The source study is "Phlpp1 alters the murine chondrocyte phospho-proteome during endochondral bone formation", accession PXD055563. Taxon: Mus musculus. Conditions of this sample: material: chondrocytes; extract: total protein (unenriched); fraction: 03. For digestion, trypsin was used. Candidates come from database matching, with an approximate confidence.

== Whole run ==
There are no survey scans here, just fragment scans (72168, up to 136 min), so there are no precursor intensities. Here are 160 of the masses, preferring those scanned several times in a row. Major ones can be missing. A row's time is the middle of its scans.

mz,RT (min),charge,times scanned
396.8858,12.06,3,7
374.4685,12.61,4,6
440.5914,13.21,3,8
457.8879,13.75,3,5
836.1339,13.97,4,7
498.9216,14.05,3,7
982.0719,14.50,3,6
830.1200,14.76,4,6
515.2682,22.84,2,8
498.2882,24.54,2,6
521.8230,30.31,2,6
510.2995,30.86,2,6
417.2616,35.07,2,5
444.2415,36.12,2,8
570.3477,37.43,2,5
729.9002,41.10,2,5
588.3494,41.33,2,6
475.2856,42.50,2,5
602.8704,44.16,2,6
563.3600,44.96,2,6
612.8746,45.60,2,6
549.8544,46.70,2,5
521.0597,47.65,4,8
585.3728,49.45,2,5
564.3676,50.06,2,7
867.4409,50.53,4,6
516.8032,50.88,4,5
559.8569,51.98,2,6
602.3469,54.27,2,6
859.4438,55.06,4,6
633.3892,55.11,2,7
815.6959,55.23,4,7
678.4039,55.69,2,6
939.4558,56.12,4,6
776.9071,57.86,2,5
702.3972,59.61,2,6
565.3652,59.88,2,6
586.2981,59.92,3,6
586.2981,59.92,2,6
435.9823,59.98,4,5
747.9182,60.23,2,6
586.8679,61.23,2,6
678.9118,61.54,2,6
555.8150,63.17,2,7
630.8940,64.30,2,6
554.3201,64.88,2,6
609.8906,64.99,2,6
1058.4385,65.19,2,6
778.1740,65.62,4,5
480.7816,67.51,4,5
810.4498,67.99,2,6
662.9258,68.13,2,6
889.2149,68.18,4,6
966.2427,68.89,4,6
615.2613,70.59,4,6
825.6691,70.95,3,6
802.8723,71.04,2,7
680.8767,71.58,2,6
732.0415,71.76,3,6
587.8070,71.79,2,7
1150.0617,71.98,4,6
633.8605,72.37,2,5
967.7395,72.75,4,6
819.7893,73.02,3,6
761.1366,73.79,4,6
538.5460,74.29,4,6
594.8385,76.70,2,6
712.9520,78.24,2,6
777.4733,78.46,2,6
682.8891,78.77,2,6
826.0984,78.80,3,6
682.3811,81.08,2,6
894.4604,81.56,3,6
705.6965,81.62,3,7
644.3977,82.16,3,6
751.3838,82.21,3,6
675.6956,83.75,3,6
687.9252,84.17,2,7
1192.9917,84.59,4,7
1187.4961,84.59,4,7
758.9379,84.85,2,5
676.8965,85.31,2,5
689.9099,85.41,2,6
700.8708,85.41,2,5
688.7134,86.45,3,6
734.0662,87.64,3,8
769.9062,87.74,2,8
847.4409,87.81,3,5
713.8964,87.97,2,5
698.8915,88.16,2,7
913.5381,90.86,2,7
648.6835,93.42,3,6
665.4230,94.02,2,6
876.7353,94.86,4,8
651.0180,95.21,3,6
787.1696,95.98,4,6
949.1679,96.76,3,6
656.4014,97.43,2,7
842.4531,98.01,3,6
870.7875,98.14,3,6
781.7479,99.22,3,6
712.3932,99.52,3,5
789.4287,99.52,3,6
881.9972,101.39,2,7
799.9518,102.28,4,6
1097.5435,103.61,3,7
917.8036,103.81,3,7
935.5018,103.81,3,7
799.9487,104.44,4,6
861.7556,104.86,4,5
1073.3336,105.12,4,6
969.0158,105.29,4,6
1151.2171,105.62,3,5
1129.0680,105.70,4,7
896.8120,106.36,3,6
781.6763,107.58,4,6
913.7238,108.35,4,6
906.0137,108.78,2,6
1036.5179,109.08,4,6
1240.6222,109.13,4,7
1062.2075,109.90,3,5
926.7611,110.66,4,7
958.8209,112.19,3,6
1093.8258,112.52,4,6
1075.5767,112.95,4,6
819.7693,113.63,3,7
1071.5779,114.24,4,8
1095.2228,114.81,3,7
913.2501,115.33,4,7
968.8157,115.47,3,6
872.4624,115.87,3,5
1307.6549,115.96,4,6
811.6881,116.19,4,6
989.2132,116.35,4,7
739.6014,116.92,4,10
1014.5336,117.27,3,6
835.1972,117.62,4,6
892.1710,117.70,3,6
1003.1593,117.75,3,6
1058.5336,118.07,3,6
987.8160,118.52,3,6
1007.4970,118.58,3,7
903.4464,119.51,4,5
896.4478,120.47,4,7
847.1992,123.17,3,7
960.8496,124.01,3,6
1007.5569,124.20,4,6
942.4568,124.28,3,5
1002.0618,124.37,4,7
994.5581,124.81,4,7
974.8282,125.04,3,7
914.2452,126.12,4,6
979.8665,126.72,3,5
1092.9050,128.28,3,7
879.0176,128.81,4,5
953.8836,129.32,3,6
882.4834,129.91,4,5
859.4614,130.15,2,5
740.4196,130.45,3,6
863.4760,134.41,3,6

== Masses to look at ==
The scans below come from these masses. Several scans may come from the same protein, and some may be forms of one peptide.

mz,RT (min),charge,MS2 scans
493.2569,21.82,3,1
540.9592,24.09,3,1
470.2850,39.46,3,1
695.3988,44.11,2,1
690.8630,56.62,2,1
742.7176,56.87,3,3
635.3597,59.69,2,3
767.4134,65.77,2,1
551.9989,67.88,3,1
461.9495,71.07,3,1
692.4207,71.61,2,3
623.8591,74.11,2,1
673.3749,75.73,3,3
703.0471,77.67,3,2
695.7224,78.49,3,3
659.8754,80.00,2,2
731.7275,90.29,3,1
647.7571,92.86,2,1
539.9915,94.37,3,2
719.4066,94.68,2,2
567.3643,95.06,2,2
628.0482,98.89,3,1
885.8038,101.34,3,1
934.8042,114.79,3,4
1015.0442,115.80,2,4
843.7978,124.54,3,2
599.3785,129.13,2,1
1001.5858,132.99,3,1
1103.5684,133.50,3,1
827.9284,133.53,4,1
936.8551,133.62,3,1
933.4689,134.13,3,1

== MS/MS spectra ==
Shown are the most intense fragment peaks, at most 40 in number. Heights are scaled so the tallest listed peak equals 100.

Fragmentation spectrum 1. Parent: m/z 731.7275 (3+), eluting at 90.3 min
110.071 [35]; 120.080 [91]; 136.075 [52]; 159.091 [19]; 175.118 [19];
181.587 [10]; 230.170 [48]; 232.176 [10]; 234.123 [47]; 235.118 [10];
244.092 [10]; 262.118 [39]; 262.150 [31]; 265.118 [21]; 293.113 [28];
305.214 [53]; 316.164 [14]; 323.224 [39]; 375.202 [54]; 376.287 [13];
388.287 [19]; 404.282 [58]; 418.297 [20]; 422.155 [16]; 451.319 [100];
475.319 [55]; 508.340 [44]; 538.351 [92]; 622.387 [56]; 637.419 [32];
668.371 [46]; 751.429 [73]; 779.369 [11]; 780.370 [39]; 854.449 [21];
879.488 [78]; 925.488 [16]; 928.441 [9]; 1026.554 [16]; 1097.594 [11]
Peptide: [TMTpro]-VAFEQFASENEVSK[TMTpro]
Confidence: confident, 99%
Close rivals: none
Marked peaks: Imm-F at 120.08, EN internal at 244.09, tag ion at 305.21, a1 at 376.29, b1 at 404.28, y1 at 451.32, b2 at 475.32, y2 at 538.35, b3 at 622.39, y3 at 637.42, b4 at 751.43, b5 at 879.49, b6 at 1026.55, b7 at 1097.59

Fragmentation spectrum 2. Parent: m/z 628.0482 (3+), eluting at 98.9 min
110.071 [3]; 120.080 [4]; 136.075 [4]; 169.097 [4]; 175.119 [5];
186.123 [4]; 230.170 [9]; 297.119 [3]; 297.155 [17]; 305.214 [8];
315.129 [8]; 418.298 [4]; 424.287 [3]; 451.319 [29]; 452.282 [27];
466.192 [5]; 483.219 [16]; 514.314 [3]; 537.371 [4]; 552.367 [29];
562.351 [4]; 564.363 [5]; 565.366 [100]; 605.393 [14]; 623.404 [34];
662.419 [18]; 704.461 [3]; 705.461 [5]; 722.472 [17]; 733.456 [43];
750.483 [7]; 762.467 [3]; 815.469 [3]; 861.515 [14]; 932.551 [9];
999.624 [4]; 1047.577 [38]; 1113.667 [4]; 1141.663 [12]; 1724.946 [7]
Peptide: [TMTpro]-FLPAQADIVATK[TMTpro]
Confidence: confident, 99%
Close rivals: none
Marked peaks: Imm-F at 120.08, PA internal at 169.10, PAQ internal at 297.16, tag ion at 305.21, QAD internal at 315.13, a1 at 424.29, y1 at 451.32, b1 at 452.28, PAQAD internal at 483.22, a2 at 537.37, y2 at 552.37, b2 at 565.37, y3-H2O at 605.39, y3 at 623.40, b3 at 662.42, y4-H2O at 704.46, a4 at 705.46, y4 at 722.47, b4 at 733.46, b5 at 861.52, b6 at 932.55, b7 at 1047.58

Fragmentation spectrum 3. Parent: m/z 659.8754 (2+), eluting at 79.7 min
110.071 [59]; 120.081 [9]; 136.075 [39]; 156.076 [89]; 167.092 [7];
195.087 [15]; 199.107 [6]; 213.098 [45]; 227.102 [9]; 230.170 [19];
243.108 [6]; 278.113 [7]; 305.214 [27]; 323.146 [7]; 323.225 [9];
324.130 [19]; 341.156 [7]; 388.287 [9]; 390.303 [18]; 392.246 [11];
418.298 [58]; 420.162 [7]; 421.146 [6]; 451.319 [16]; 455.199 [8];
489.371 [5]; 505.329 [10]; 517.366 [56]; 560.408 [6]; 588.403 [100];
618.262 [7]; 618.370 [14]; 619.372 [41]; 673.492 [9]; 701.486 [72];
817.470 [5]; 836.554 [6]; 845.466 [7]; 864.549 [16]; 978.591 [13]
Peptide: [TMTpro]-LVALYNQGH
Confidence: confident, 99%
Close rivals: none
Marked peaks: Imm-H at 110.07, Imm-Y at 136.08, y1 at 156.08, y2-H2O at 195.09, y2 at 213.10, NQ internal at 243.11, YN internal at 278.11, tag ion at 305.21, y3-H2O at 323.15, y3-NH3 at 324.13, y3 at 341.16, a1 at 390.30, b1 at 418.30, y4 at 455.20, a2 at 489.37, b2 at 517.37, a3 at 560.41, b3 at 588.40, y5 at 618.26, a4 at 673.49, b4 at 701.49, a5 at 836.55, b5 at 864.55, b6 at 978.59

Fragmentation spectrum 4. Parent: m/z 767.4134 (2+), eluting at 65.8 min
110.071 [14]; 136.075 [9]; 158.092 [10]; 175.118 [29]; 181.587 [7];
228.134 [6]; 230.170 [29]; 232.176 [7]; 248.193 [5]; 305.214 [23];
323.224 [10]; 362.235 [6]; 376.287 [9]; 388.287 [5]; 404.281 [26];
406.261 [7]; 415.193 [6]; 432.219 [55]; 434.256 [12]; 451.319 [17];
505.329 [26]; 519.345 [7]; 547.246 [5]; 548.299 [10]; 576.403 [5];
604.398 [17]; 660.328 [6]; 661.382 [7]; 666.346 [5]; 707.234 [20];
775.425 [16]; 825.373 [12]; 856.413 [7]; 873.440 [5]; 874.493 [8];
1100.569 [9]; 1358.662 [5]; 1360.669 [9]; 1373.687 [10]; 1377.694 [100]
Peptide: [TMTpro]-ENINVLDQER
Confidence: confident, 99%
Close rivals: none
Marked peaks: y1-NH3 at 158.09, y1 at 175.12, tag ion at 305.21, a1 at 406.26, y3-NH3 at 415.19, y3 at 432.22, b1 at 434.26, y4 at 547.25, b2 at 548.30, y5 at 660.33, b3 at 661.38, b4 at 775.43, y7-NH3 at 856.41, y7 at 873.44, b5 at 874.49, y9 at 1100.57

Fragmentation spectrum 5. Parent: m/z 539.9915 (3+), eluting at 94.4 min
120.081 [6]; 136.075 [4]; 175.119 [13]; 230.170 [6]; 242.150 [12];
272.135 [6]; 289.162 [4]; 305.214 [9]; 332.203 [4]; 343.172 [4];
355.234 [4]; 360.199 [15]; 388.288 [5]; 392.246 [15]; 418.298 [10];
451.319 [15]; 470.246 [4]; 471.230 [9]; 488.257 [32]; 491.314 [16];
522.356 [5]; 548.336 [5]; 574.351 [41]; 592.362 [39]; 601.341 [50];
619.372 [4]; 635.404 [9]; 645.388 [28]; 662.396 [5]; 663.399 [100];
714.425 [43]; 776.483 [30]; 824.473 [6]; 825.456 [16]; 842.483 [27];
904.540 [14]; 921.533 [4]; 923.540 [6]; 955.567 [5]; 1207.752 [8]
Peptide: [TMTpro]-SVTALQLLQANR
Confidence: confident, 99%
Close rivals: none
Marked peaks: y1 at 175.12, LQ internal at 242.15, y2-NH3 at 272.14, y2 at 289.16, tag ion at 305.21, y3-NH3 at 343.17, LQL internal at 355.23, y3 at 360.20, b1 at 392.25, y4-H2O at 470.25, y4-NH3 at 471.23, y4 at 488.26, b2 at 491.31, b3-H2O at 574.35, b3 at 592.36, y5 at 601.34, a4 at 635.40, b4-H2O at 645.39, b4 at 663.40, y6 at 714.43, b5 at 776.48, y7-NH3 at 825.46, y7 at 842.48, b6 at 904.54, y8 at 955.57

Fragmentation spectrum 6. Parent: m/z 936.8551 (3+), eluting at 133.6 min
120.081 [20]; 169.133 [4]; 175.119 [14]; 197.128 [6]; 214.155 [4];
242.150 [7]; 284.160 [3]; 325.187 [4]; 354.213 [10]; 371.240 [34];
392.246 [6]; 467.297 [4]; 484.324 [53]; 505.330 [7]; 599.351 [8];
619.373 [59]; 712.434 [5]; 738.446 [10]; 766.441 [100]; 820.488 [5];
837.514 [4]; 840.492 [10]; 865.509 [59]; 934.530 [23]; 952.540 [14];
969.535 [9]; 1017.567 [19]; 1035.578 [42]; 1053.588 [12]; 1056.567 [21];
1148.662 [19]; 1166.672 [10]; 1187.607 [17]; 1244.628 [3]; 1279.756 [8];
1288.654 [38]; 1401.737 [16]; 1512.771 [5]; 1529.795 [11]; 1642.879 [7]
Peptide: [TMTpro]-SLNFVSTLLQITMSEQLDLPVR
Confidence: confident, 99%
Close rivals: none
Marked peaks: Imm-F at 120.08, PV-CO internal at 169.13, y1 at 175.12, PV internal at 197.13, LQ-CO internal at 214.16, LQ internal at 242.15, y3-NH3 at 354.21, y3 at 371.24, b1 at 392.25, y4-NH3 at 467.30, y4 at 484.32, b2 at 505.33, y5 at 599.35, b3 at 619.37, y6 at 712.43, a4 at 738.45, b4 at 766.44, a5 at 837.51, y7 at 840.49, b5 at 865.51, b6-H2O at 934.53, b6 at 952.54, y8 at 969.54, b7-H2O at 1035.58, b7 at 1053.59, y9 at 1056.57, b8-H2O at 1148.66, b8 at 1166.67, y10 at 1187.61, b9 at 1279.76, y11 at 1288.65, y12 at 1401.74, y13-NH3 at 1512.77, y13 at 1529.80, y14 at 1642.88

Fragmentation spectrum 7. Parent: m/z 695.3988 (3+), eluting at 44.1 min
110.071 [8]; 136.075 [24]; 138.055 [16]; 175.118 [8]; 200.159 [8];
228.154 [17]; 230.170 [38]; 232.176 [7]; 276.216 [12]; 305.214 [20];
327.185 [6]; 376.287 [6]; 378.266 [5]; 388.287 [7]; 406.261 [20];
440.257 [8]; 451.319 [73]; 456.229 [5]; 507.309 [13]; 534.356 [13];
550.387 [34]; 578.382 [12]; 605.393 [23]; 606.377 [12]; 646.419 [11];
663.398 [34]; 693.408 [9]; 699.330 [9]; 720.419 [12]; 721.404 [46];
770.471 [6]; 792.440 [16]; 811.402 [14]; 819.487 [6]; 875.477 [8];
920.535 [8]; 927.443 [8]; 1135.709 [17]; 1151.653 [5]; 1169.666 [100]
Peptide: none found

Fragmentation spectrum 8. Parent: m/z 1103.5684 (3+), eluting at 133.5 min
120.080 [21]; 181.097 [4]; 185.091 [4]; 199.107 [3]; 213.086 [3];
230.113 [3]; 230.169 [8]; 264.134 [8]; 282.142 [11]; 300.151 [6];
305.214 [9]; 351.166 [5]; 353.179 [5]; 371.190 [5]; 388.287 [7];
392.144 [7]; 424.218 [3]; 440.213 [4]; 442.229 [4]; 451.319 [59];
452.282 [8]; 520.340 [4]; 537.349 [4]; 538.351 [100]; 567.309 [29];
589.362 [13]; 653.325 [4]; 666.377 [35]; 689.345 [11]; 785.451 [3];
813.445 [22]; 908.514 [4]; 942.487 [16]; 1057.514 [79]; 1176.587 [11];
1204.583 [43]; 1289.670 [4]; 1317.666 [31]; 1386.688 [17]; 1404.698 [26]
Peptide: [TMTpro]-FDVFEDFISPTTAAQTLLFTAC[Trioxidation]SK[TMTpro]
Confidence: fairly confident, 90%
Close rivals: none
Marked peaks: Imm-F at 120.08, PT-H2O internal at 181.10, SP internal at 185.09, PT internal at 199.11, QT internal at 230.11, tag ion at 305.21, PTTA internal at 371.19, FED internal at 392.14, PTTAA internal at 442.23, y1 at 451.32, b1 at 452.28, y2-H2O at 520.34, y2 at 538.35, b2 at 567.31, b3 at 666.38, y3 at 689.35, a4 at 785.45, b4 at 813.45, b5 at 942.49, b6 at 1057.51, a7 at 1176.59, b7 at 1204.58, a8 at 1289.67, b8 at 1317.67, b9-H2O at 1386.69, b9 at 1404.70

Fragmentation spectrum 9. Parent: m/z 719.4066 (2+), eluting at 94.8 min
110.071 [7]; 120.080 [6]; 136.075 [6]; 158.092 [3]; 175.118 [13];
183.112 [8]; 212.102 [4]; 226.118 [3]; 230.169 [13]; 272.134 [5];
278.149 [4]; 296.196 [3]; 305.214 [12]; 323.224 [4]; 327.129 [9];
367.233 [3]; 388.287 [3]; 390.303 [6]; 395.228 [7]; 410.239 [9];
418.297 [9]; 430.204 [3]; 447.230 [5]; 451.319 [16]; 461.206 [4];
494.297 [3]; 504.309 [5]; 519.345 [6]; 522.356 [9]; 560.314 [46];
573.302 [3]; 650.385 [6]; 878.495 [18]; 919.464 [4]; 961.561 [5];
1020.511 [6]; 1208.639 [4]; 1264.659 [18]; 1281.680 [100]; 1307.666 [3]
Peptide: [TMTpro]-LTMLDIASNR
Confidence: confident, 99%
Close rivals: none
Marked peaks: y1-NH3 at 158.09, y1 at 175.12, y2-NH3 at 272.13, tag ion at 305.21, a1 at 390.30, b1 at 418.30, y4-NH3 at 430.20, y4 at 447.23, TMLD internal at 461.21, b2 at 519.35, y5 at 560.31, b3 at 650.39, b5 at 878.50, y8 at 919.46, y9 at 1020.51

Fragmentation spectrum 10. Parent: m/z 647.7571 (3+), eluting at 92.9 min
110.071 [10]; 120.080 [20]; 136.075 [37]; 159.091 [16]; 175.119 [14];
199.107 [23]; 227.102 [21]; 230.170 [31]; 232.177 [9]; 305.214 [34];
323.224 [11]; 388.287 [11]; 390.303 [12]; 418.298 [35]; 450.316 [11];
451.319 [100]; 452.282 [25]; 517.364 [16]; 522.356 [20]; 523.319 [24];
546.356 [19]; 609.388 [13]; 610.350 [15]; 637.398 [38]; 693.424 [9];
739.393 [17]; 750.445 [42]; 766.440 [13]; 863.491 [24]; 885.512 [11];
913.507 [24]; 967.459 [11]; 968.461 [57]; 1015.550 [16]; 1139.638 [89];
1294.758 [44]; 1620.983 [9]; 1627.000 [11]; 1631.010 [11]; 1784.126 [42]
Peptide: [TMTpro]-IEGLEVLK[TMTpro]K[TMTpro]
Confidence: tentative, 55%
Close rivals: other - tentative, 45%
Marked peaks: tag ion at 305.21, a1 at 390.30, b1 at 418.30, y1 at 451.32
Probably co-isolated: [TMTpro]-FASENDLPEWK[TMTpro] (3+), giving b2 at 523.32, b3 at 610.35, y2 at 637.40, b4 at 739.39, y3 at 766.44, y4 at 863.49, b6 at 968.46

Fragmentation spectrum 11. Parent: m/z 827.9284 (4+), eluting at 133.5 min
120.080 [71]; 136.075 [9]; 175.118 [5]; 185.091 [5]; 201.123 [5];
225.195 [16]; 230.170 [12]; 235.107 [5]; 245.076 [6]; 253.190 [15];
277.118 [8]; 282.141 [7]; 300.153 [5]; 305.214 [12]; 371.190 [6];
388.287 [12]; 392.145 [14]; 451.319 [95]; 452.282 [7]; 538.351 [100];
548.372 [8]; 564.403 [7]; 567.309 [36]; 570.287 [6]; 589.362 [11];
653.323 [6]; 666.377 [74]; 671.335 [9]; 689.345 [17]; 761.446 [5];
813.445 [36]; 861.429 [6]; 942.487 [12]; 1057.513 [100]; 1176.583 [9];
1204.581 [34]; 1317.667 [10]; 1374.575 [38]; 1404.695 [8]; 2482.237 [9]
Same neutral mass as scan 8, in a different charge state and at about the same time. The peaks in common include that scan's b5, b6, b7, b8, b9, y1, y2 and y3.
Peptide: [TMTpro]-FDVFEDFISPTTAAQTLLFTAC[Trioxidation]SK[TMTpro]
Confidence: fairly confident, 90%
Close rivals: none
Marked peaks: Imm-F at 120.08, SP internal at 185.09, IS internal at 201.12, ED internal at 245.08, FE internal at 277.12, PTT internal at 300.15, tag ion at 305.21, PTTA internal at 371.19, FED internal at 392.15, y1 at 451.32, b1 at 452.28, y2 at 538.35, b2 at 567.31, PTTAAQ internal at 570.29, b3 at 666.38, y3-H2O at 671.34, y3 at 689.35, b4 at 813.45, y5 at 861.43, b5 at 942.49, b6 at 1057.51, a7 at 1176.58, b7 at 1204.58, b8 at 1317.67, b9 at 1404.70

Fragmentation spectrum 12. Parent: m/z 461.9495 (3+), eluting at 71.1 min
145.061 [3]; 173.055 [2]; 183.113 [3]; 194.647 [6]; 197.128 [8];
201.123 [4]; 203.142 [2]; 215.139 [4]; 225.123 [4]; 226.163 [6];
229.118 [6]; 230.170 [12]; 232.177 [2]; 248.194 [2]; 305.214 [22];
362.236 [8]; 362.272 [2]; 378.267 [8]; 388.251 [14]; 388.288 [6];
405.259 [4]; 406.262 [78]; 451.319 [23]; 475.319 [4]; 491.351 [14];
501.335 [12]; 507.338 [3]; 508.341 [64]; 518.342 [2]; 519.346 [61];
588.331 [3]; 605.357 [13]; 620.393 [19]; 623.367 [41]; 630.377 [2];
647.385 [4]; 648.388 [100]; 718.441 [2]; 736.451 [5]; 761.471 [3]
Peptide: [TMTpro]-TIELDGK[TMTpro]
Confidence: fairly confident, 95%
Close rivals: none
Marked peaks: DG-CO internal at 145.06, DG internal at 173.06, LD-CO internal at 201.12, y1^2 at 226.16, LD internal at 229.12, tag ion at 305.21, a1 at 378.27, b1 at 406.26, y1 at 451.32, a2 at 491.35, b2-H2O at 501.34, y2 at 508.34, b2 at 519.35, y3-H2O at 605.36, a3 at 620.39, y3 at 623.37, b3-H2O at 630.38, b3 at 648.39, y4-H2O at 718.44, y4 at 736.45, b4 at 761.47

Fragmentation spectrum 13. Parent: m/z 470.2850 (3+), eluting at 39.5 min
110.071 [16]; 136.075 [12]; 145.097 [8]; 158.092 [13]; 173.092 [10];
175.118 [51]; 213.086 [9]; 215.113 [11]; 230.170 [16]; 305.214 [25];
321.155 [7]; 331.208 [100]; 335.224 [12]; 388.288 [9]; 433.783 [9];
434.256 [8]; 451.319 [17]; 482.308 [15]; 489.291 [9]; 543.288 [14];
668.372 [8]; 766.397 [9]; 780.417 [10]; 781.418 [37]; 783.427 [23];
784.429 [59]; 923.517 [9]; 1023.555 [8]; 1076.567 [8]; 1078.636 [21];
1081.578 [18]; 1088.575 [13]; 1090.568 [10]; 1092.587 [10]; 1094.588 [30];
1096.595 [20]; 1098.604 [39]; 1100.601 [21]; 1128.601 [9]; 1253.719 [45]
Peptide: [TMTpro]-EK[TMTpro]PDVGR
Confidence: confident, 98%
Close rivals: none
Marked peaks: y1-NH3 at 158.09, y1 at 175.12, y2-NH3 at 215.11, tag ion at 305.21, y3 at 331.21, b2^2 at 433.78, b1 at 434.26, b3^2 at 482.31, y5 at 543.29, b4 at 1078.64

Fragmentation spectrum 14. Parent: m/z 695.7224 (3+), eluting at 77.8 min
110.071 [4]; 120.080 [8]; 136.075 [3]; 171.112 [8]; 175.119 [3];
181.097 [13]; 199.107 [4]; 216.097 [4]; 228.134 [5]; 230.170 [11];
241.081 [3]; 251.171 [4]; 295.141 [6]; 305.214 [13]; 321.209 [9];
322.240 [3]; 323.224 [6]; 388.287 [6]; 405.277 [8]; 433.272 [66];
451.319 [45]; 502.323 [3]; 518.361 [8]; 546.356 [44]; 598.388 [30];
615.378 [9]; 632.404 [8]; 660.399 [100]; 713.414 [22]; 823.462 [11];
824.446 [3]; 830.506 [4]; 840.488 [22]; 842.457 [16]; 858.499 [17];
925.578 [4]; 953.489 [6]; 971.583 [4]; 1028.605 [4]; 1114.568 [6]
Peptide: [TMTpro]-QINPTLGSQEDFK[TMTpro]
Confidence: confident, 99%
Close rivals: none
Marked peaks: Imm-F at 120.08, LG internal at 171.11, PT-H2O internal at 181.10, PT internal at 199.11, SQ internal at 216.10, IN internal at 228.13, tag ion at 305.21, a1 at 405.28, b1 at 433.27, y1 at 451.32, a2 at 518.36, b2 at 546.36, y2 at 598.39, a3 at 632.40, b3 at 660.40, y3 at 713.41, y4-H2O at 824.45, a5 at 830.51, b5-H2O at 840.49, y4 at 842.46, b5 at 858.50, y5-NH3 at 953.49, b6 at 971.58, b7 at 1028.61, y7 at 1114.57

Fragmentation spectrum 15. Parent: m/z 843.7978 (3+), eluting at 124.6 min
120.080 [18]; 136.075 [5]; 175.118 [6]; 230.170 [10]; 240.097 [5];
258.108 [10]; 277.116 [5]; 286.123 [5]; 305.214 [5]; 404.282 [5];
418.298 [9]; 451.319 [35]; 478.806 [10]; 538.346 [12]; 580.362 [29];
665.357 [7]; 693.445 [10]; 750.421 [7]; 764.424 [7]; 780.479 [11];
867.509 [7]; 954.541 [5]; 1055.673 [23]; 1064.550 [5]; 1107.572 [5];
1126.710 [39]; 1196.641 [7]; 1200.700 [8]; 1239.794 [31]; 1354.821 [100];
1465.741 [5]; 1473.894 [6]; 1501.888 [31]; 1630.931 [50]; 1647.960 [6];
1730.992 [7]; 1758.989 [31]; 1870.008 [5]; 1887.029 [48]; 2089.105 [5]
Peptide: [TMTpro]-SWSVSQAGLLADFIPDHLLR
Confidence: fairly confident, 90%
Close rivals: none
Marked peaks: Imm-F at 120.08, y1 at 175.12, tag ion at 305.21, y4 at 538.35, b3 at 665.36, y6 at 750.42, b4 at 764.42, b8 at 1107.57, y10 at 1196.64

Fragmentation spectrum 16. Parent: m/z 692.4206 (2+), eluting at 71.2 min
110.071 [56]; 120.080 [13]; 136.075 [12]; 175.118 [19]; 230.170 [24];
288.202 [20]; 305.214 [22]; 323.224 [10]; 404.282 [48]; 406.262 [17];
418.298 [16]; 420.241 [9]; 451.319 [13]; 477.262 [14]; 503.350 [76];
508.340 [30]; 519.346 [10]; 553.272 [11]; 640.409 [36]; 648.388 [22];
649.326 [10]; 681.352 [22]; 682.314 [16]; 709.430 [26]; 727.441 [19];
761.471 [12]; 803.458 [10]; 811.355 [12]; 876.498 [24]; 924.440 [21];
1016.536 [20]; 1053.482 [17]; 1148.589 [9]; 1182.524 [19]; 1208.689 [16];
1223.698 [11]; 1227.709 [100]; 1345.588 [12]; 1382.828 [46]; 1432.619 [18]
Same neutral mass as scan 12, in a different charge state and at about the same time. Shared peaks include scan 12's b1, b2, b3, b4, y1 and y2.
Peptide: [TMTpro]-TIELDGK[TMTpro]
Confidence: fairly confident, 85%
Close rivals: other - doubtful, 15%
Marked peaks: tag ion at 305.21, b1 at 406.26, y1 at 451.32, y2 at 508.34, b2 at 519.35, b3 at 648.39, b4 at 761.47, b5 at 876.50

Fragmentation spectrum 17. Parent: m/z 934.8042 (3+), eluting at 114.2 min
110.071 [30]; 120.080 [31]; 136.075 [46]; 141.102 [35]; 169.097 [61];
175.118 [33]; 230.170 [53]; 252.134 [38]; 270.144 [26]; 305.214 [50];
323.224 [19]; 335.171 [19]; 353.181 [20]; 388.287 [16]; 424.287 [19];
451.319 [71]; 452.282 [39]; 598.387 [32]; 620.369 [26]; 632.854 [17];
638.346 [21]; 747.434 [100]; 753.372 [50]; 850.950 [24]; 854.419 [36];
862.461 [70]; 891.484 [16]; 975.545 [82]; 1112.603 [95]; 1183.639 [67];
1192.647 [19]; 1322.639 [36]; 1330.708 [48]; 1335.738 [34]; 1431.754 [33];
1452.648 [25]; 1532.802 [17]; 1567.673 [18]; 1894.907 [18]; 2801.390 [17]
Peptide: [TMTpro]-FADDTYTESYISTIGVDFK[TMTpro] + a sodium ion in place of a proton (+21.982 Da) (site open)
Confidence: tentative, 40%
Close rivals: other - tentative, 60%
Marked peaks: Imm-F at 120.08, Imm-Y at 136.08, tag ion at 305.21, a1 at 424.29, y1 at 451.32, b1 at 452.28, y2 at 598.39, b3 at 638.35, b4 at 753.37, b5 at 854.42, y5 at 891.48, y8 at 1192.65

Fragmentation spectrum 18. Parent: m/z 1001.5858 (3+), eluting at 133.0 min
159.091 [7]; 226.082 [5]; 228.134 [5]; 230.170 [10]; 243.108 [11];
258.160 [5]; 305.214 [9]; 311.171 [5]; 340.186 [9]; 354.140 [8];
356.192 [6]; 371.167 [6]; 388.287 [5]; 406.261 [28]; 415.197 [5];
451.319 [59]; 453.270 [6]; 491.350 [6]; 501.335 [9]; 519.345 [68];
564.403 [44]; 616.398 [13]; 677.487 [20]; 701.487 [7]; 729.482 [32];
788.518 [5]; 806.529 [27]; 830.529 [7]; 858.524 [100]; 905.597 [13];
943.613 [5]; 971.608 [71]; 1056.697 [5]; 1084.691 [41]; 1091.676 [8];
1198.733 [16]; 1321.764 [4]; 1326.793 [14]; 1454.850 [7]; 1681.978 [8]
Peptide: [TMTpro]-TLPLELINQQNLTEWVEILK[TMTpro]
Confidence: confident, 99%
Close rivals: none
Marked peaks: Imm-W at 159.09, IN internal at 228.13, NQ internal at 243.11, tag ion at 305.21, PLE internal at 340.19, INQ internal at 356.19, NQQ internal at 371.17, b1 at 406.26, EWV internal at 415.20, y1 at 451.32, LPLE internal at 453.27, a2 at 491.35, b2-H2O at 501.34, b2 at 519.35, y2 at 564.40, b3 at 616.40, y3 at 677.49, a4 at 701.49, b4 at 729.48, y4-H2O at 788.52, y4 at 806.53, a5 at 830.53, b5 at 858.52, y5 at 905.60, a6 at 943.61, b6 at 971.61, a7 at 1056.70, b7 at 1084.69, y6 at 1091.68, b8 at 1198.73, y8 at 1321.76, b9 at 1326.79, b10 at 1454.85, b12 at 1681.98

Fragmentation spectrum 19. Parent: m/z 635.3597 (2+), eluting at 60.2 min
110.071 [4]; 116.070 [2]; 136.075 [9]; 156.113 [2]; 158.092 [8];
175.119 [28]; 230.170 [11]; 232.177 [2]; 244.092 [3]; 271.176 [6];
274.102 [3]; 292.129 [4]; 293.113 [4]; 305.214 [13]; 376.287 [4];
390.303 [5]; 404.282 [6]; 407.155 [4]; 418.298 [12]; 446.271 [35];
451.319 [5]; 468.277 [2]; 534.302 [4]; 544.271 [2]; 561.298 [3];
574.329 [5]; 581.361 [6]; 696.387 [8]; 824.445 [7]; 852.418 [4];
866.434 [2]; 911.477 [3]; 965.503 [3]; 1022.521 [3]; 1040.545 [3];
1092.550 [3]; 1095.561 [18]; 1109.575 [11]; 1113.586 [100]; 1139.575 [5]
Peptide: [TMTpro]-IYQDSALR
Confidence: confident, 99%
Close rivals: none
Marked peaks: Imm-Y at 136.08, y1-NH3 at 158.09, y1 at 175.12, y2-NH3 at 271.18, DSA internal at 274.10, tag ion at 305.21, a1 at 390.30, YQD internal at 407.16, b1 at 418.30, y4 at 446.27, y5-NH3 at 544.27, y5 at 561.30, b2 at 581.36, b4 at 824.45, y7 at 852.42, b5 at 911.48

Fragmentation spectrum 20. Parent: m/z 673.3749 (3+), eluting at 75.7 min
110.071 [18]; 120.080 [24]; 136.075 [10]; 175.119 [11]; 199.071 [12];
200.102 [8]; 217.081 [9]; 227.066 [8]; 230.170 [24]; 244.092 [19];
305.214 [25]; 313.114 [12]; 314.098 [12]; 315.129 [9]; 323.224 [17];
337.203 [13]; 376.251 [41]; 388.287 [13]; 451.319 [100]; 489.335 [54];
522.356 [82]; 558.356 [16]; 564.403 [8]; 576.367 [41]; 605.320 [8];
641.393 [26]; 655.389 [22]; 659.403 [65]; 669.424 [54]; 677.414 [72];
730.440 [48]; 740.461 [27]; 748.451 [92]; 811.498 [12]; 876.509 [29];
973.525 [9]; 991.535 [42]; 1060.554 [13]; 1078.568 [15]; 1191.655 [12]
Peptide: [TMTpro]-ALSTAQDSEAAFAK[TMTpro]
Confidence: confident, 99%
Close rivals: none
Marked peaks: Imm-F at 120.08, SE-H2O internal at 199.07, AQ internal at 200.10, SE internal at 217.08, QD internal at 244.09, tag ion at 305.21, AQD internal at 315.13, b1 at 376.25, y1 at 451.32, b2 at 489.34, y2 at 522.36, b3-H2O at 558.36, b3 at 576.37, b4-H2O at 659.40, y3 at 669.42, b4 at 677.41, b5-H2O at 730.44, y4 at 740.46, b5 at 748.45, y5 at 811.50, b6 at 876.51, b7-H2O at 973.53, b7 at 991.54, b8-H2O at 1060.55, b8 at 1078.57

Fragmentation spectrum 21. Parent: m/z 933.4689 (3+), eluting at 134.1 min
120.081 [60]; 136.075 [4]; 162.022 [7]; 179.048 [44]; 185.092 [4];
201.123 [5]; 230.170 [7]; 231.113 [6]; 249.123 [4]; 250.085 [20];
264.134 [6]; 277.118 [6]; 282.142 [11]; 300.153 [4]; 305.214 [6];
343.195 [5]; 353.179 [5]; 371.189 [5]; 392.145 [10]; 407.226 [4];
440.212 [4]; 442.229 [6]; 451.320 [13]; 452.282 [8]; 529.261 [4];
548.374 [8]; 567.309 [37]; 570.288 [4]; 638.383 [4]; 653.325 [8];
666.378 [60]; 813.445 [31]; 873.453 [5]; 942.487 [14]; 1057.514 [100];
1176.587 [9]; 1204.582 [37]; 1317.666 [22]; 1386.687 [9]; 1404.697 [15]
Against scan 8, this peptide measures about 510.30 Da lighter. Recurring here: that scan's b2, b3, b4, b5, b6, b7, b8 and b9. Moved by the same mass: scan 8's y3 to 179.05 (y1 here).
Peptide: [TMTpro]-FDVFEDFISPTTAAQTLLFTAC[Carbamidomethyl]
Confidence: confident, 99%
Close rivals: none
Marked peaks: Imm-F at 120.08, y1 at 179.05, SP internal at 185.09, IS internal at 201.12, FT-H2O internal at 231.11, FT internal at 249.12, y2 at 250.09, FE internal at 277.12, PTT-H2O internal at 282.14, PTT internal at 300.15, tag ion at 305.21, QTL internal at 343.20, PTTA internal at 371.19, FED internal at 392.15, PTTAA internal at 442.23, b1 at 452.28, b2 at 567.31, PTTAAQ internal at 570.29, a3 at 638.38, b3 at 666.38, b4 at 813.45, b5 at 942.49, b6 at 1057.51, a7 at 1176.59, b7 at 1204.58, b8 at 1317.67, b9-H2O at 1386.69, b9 at 1404.70

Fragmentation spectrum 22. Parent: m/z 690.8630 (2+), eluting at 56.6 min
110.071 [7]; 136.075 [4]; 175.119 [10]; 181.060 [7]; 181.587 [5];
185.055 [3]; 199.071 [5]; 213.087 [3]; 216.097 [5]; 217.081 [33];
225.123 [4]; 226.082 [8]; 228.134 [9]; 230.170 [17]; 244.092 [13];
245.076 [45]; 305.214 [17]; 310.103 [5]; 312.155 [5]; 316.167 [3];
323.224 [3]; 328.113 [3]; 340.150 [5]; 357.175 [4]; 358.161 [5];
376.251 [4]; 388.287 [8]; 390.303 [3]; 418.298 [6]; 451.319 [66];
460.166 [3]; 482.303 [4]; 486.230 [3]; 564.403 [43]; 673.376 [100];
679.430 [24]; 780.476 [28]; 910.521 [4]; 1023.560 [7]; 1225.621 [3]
Peptide: DEINETDLK[TMTpro]
Confidence: confident, 99%
Close rivals: none
Marked peaks: NE-CO internal at 216.10, a2 at 217.08, NE-H2O internal at 226.08, IN internal at 228.13, NE internal at 244.09, b2 at 245.08, tag ion at 305.21, b3-H2O at 340.15, EIN internal at 357.18, b3 at 358.16, y1 at 451.32, NETD internal at 460.17, y2 at 564.40, y3 at 679.43, y4 at 780.48, y6 at 1023.56

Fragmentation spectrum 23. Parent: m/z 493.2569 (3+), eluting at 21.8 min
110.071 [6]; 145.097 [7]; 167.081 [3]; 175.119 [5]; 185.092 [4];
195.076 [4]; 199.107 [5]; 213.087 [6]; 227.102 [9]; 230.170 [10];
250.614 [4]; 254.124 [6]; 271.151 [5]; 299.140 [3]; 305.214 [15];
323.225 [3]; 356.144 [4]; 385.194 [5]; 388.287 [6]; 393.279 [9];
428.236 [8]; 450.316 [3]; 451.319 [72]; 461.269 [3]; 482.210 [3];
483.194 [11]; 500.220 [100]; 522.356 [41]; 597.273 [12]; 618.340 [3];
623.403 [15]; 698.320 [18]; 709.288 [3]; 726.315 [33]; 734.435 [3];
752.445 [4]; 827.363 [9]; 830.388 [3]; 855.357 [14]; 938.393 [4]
Peptide: unidentified

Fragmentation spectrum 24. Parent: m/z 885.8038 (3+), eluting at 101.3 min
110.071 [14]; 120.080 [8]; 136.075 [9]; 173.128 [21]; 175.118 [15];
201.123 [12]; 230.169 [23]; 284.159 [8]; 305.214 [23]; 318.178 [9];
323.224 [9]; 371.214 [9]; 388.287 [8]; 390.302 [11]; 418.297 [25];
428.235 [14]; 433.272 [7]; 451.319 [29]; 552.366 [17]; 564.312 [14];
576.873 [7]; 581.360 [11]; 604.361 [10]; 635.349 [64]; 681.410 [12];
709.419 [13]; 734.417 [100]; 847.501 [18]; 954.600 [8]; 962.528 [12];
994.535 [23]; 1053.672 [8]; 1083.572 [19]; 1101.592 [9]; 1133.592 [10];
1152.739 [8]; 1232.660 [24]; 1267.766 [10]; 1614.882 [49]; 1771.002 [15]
Peptide: [TMTpro]-GAMAVIDGNVMAINPSEETK[TMTpro]
Confidence: confident, 99%
Close rivals: none
Marked peaks: tag ion at 305.21, b2 at 433.27, y1 at 451.32, y2 at 552.37, b3 at 564.31, b4 at 635.35, y3 at 681.41, b5 at 734.42, b6 at 847.50, b7 at 962.53, y6 at 994.54, b9 at 1133.59, b10 at 1232.66

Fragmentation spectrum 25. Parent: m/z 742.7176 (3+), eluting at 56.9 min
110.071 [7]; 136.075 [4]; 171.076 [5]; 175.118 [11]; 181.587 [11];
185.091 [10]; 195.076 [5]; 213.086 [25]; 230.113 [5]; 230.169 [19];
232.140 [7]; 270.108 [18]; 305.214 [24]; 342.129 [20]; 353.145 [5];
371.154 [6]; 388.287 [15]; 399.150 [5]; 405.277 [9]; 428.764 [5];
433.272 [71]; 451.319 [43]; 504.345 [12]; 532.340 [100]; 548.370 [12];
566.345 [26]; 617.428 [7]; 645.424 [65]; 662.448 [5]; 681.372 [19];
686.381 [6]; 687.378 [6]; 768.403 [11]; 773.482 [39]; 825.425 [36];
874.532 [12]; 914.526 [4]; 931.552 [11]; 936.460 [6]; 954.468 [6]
Peptide: [TMTpro]-QVIQTGPDEEGSDDK[TMTpro]
Confidence: confident, 99%
Close rivals: none
Marked peaks: PD-CO internal at 185.09, PD internal at 213.09, QT internal at 230.11, GPD internal at 270.11, tag ion at 305.21, PDE internal at 342.13, TGPD internal at 371.15, GPDE internal at 399.15, a1 at 405.28, b1 at 433.27, y1 at 451.32, a2 at 504.35, b2 at 532.34, y2 at 566.35, a3 at 617.43, b3 at 645.42, y3 at 681.37, y4 at 768.40, b4 at 773.48, y5 at 825.43, b5 at 874.53, b6-NH3 at 914.53, b6 at 931.55, y6-H2O at 936.46, y6 at 954.47

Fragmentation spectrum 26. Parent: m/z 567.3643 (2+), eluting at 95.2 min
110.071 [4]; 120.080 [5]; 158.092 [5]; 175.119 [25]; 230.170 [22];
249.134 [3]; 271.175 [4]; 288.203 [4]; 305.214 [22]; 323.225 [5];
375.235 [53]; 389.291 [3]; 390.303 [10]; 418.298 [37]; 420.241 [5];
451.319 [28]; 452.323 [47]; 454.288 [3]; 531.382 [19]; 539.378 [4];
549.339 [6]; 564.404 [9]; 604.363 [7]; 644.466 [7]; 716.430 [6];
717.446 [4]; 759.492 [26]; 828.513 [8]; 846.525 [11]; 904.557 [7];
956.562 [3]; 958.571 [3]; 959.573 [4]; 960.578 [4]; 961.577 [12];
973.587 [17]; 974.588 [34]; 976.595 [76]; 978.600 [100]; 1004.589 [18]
Peptide: [TMTpro]-LLLDSIR
Confidence: leaning, 65%
Close rivals: [TMTpro]-LLIDSLR - doubtful, 30%
I/L variants: identical fragment masses.
Marked peaks, taking the likeliest candidate: y1-NH3 at 158.09, y1 at 175.12, y2-NH3 at 271.18, y2 at 288.20, tag ion at 305.21, y3 at 375.24, a1 at 390.30, b1 at 418.30, b2 at 531.38, b3 at 644.47, y6 at 716.43, b4 at 759.49, b5-H2O at 828.51, b5 at 846.53

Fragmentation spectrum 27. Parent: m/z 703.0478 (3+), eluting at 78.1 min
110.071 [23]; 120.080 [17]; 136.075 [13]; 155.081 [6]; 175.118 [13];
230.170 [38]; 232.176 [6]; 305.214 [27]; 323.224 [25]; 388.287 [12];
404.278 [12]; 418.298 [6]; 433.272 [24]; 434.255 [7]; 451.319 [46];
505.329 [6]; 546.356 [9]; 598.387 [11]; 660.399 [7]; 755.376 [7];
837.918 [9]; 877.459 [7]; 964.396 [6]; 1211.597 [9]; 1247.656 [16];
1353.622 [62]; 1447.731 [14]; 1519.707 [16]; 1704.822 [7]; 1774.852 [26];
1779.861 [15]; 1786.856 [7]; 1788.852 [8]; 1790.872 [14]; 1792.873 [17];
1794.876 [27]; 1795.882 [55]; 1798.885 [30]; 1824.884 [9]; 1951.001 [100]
Peptide: [TMTpro]-QINPTLGSQEDFK[TMTpro] + a sodium ion in place of a proton (+21.982 Da) (site open)
Confidence: tentative, 40%
Close rivals: other - tentative, 60%
Marked peaks: Imm-F at 120.08, tag ion at 305.21, b1 at 433.27, y1 at 451.32, b2 at 546.36, y2 at 598.39, b3 at 660.40, y10 at 1447.73

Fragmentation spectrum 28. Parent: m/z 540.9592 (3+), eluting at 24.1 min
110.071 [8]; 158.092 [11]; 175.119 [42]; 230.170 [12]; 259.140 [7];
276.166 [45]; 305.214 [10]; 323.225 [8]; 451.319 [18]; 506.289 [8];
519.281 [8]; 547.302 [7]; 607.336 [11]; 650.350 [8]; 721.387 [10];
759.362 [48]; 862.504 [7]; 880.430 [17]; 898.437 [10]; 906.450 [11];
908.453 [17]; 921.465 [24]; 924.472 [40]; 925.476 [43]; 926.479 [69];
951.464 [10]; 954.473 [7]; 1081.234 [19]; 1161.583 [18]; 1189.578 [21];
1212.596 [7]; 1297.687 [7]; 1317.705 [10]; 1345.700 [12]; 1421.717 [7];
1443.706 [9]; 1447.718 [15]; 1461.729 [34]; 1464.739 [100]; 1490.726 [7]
Peptide: [TMTpro]-SNTVRPQEETR
Confidence: confident, 99%
Close rivals: none
Marked peaks: y1-NH3 at 158.09, y1 at 175.12, y2-NH3 at 259.14, y2 at 276.17, tag ion at 305.21, b2 at 506.29, b3 at 607.34, y6 at 759.36, b5 at 862.50, y7-NH3 at 898.44, y10-NH3 at 1212.60, a9 at 1317.71, b9 at 1345.70

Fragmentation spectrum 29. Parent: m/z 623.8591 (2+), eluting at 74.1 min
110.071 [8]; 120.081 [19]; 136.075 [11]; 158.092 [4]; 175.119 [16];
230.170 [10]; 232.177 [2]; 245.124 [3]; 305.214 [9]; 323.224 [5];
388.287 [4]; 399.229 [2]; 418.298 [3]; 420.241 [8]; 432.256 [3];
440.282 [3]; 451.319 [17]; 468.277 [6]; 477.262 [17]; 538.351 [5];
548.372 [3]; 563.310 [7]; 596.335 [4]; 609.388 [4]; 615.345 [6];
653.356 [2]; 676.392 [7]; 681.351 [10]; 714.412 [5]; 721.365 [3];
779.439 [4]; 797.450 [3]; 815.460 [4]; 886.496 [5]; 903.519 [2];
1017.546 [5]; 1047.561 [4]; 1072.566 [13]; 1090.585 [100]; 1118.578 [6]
Peptide: [TMTpro]-YFVTAVSR
Confidence: confident, 99%
Close rivals: none
Marked peaks: Imm-F at 120.08, Imm-Y at 136.08, y1-NH3 at 158.09, y1 at 175.12, y2-NH3 at 245.12, tag ion at 305.21, y4 at 432.26, a1 at 440.28, b1 at 468.28, b2 at 615.35, b3 at 714.41, y7 at 779.44, b4-H2O at 797.45, b4 at 815.46, b5 at 886.50

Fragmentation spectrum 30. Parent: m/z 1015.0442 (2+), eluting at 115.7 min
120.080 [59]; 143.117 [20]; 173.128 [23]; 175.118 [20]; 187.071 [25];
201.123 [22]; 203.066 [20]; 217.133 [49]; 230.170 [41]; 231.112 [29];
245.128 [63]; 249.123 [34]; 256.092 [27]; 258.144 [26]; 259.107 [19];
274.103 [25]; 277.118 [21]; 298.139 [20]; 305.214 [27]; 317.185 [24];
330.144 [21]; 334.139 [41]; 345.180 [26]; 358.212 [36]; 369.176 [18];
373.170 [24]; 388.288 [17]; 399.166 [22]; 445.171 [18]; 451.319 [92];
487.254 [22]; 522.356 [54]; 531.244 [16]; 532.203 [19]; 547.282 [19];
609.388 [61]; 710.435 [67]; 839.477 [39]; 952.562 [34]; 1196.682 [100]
Peptide: EFADSLGIPFLETSAK[TMTpro]
Confidence: confident, 99%
Close rivals: none
Marked peaks: Imm-F at 120.08, SL-CO internal at 173.13, AD internal at 187.07, SL internal at 201.12, DS internal at 203.07, PF-CO internal at 217.13, PF internal at 245.13, a2 at 249.12, ADS-H2O internal at 256.09, SLG internal at 258.14, b2-H2O at 259.11, ADS internal at 274.10, b2 at 277.12, tag ion at 305.21, b3-H2O at 330.14, FAD internal at 334.14, IPF internal at 358.21, DSLG internal at 373.17, b4-H2O at 445.17, y1 at 451.32, PFLE internal at 487.25, y2 at 522.36, b5-H2O at 532.20, y3 at 609.39, y4 at 710.44, y5 at 839.48, y6 at 952.56, y8 at 1196.68

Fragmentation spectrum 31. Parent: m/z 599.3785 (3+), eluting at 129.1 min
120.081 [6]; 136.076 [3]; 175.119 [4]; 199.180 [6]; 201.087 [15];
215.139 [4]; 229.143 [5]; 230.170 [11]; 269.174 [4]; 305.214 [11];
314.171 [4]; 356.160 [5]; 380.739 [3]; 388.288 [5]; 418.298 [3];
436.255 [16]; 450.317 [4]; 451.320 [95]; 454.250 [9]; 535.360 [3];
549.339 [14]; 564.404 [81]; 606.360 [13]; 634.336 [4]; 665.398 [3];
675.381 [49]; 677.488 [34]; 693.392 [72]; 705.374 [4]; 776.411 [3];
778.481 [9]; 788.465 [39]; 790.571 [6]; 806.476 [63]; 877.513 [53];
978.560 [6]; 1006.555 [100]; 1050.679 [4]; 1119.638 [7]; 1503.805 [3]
Peptide: [TMTpro]-MIGSLAEILLK[TMTpro]
Confidence: confident, 99%
Close rivals: none
Marked peaks: AE internal at 201.09, tag ion at 305.21, LAE internal at 314.17, b1 at 436.26, y1 at 451.32, b2 at 549.34, y2 at 564.40, b3 at 606.36, a4 at 665.40, b4-H2O at 675.38, y3 at 677.49, b4 at 693.39, a5 at 778.48, b5-H2O at 788.47, y4 at 790.57, b5 at 806.48, b6 at 877.51, a7 at 978.56, b7 at 1006.56, b8 at 1119.64

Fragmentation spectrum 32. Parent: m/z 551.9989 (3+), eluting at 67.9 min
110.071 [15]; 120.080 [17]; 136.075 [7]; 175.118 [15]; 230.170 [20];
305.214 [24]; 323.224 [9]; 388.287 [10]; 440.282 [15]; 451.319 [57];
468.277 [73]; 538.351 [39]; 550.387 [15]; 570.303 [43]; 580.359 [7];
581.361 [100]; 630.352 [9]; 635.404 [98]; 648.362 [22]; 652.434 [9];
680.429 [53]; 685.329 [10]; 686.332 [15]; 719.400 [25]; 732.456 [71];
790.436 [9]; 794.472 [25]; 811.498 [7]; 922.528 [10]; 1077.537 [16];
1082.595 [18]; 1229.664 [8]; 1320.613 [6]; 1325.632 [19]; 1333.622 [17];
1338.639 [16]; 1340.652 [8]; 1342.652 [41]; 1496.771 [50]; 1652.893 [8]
Peptide: [TMTpro]-YLVNQPPSK[TMTpro]
Confidence: confident, 99%
Close rivals: none
Marked peaks: Imm-Y at 136.08, tag ion at 305.21, a1 at 440.28, y1 at 451.32, b1 at 468.28, y2 at 538.35, b2 at 581.36, y3 at 635.40, a3 at 652.43, b3 at 680.43, y4 at 732.46, b4 at 794.47, b5 at 922.53

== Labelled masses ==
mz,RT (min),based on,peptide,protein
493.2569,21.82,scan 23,unlabelled,-
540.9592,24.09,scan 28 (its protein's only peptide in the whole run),[TMTpro]-SNTVRPQEETR,Zdbf2 (rests on one peptide)
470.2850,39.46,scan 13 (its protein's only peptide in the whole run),[TMTpro]-EK[TMTpro]PDVGR,Cog8 (rests on one peptide)
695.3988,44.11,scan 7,unlabelled,-
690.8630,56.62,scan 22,DEINETDLK[TMTpro],Slc3a2
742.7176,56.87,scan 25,[TMTpro]-QVIQTGPDEEGSDDK[TMTpro],Ipo7
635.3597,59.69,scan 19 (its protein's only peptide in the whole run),[TMTpro]-IYQDSALR,Arpin (rests on one peptide)
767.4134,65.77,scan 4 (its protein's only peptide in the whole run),[TMTpro]-ENINVLDQER,Ankrd52 (rests on one peptide)
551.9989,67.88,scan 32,[TMTpro]-YLVNQPPSK[TMTpro],Slc27a3 (or a close relative)
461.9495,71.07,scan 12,[TMTpro]-TIELDGK[TMTpro],Rab1a (or a close relative)
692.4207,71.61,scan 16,[TMTpro]-TIELDGK[TMTpro],Rab1a (or a close relative)
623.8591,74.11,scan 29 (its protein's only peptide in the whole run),[TMTpro]-YFVTAVSR,H2-K1 (or a close relative) (rests on one peptide)
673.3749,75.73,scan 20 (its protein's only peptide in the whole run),[TMTpro]-ALSTAQDSEAAFAK[TMTpro],Terf2 (rests on one peptide)
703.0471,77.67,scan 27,"[TMTpro]-QINPTLGSQEDFK[TMTpro] and a sodium ion in place of a proton (+21.982 Da), position not fixed by the fragments (only a guess)","Slc3a2, if the peptide is right"
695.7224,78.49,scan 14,[TMTpro]-QINPTLGSQEDFK[TMTpro],Slc3a2
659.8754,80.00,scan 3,[TMTpro]-LVALYNQGH,Vat1
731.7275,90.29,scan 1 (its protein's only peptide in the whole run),[TMTpro]-VAFEQFASENEVSK[TMTpro],Gcfc2 (rests on one peptide)
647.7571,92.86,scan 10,[TMTpro]-IEGLEVLK[TMTpro]K[TMTpro] (uncertain),"Ppp1r7, if the peptide is right"
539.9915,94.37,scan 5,[TMTpro]-SVTALQLLQANR,Vat1
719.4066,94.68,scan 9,[TMTpro]-LTMLDIASNR,Ppp1r7
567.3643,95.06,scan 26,[TMTpro]-LLLDSIR (I or L uncertain),Slc27a3 (or a close relative)
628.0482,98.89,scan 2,[TMTpro]-FLPAQADIVATK[TMTpro],Slc3a2
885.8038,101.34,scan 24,[TMTpro]-GAMAVIDGNVMAINPSEETK[TMTpro],Cluh
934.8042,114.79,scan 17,"[TMTpro]-FADDTYTESYISTIGVDFK[TMTpro], carrying a sodium ion in place of a proton (+21.982 Da) at an undetermined site (only a guess)","Rab1a (or a close relative), if the peptide is right"
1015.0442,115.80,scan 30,EFADSLGIPFLETSAK[TMTpro],Rab1a
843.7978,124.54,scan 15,[TMTpro]-SWSVSQAGLLADFIPDHLLR,Slc3a2
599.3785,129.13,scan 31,[TMTpro]-MIGSLAEILLK[TMTpro],Ipo7
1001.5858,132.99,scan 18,[TMTpro]-TLPLELINQQNLTEWVEILK[TMTpro],Ipo7
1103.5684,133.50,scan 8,[TMTpro]-FDVFEDFISPTTAAQTLLFTAC[Trioxidation]SK[TMTpro],Ipo7
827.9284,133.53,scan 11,[TMTpro]-FDVFEDFISPTTAAQTLLFTAC[Trioxidation]SK[TMTpro],Ipo7
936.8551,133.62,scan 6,[TMTpro]-SLNFVSTLLQITMSEQLDLPVR,Ipo7
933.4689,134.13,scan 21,[TMTpro]-FDVFEDFISPTTAAQTLLFTAC[Carbamidomethyl],Ipo7

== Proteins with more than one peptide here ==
- Scans 2, 14, 15 and 22: 4 peptides of Amino acid transporter heavy chain SLC3A2 (Slc3a2, P10852). These scans cover residues 163-184, 212-223 and 326-345 of its 526 residues. Scan 27 may belong here too.
- Scans 3 and 5: 2 peptides of Synaptic vesicle membrane protein VAT-1 homolog (Vat1, Q62465). These scans cover residues 323-334 and 358-366 of its 406 residues.
- Scans 6, 8, 11, 18, 21, 25 and 31: 6 peptides of Importin-7 (Ipo7, Q9EPL8). These scans cover residues 32-53, 214-233, 380-403, 435-445 and 590-604 of its 1038 residues.
- Scans 12, 16 and 30: 2 peptides of Ras-related protein Rab-1A (Rab1a, P62821). These scans cover residues 52-58 and 141-156 of its 205 residues. 1 of the peptides could also come from a close relative. Scan 17 may belong here too.
- Scans 26 and 32: 2 peptides of Isoform 2 of Long-chain fatty acid transport protein 3 (Slc27a3, O88561-2). These scans cover residues 365-373 and 474-480 of its 528 residues. Each could also come from a close relative.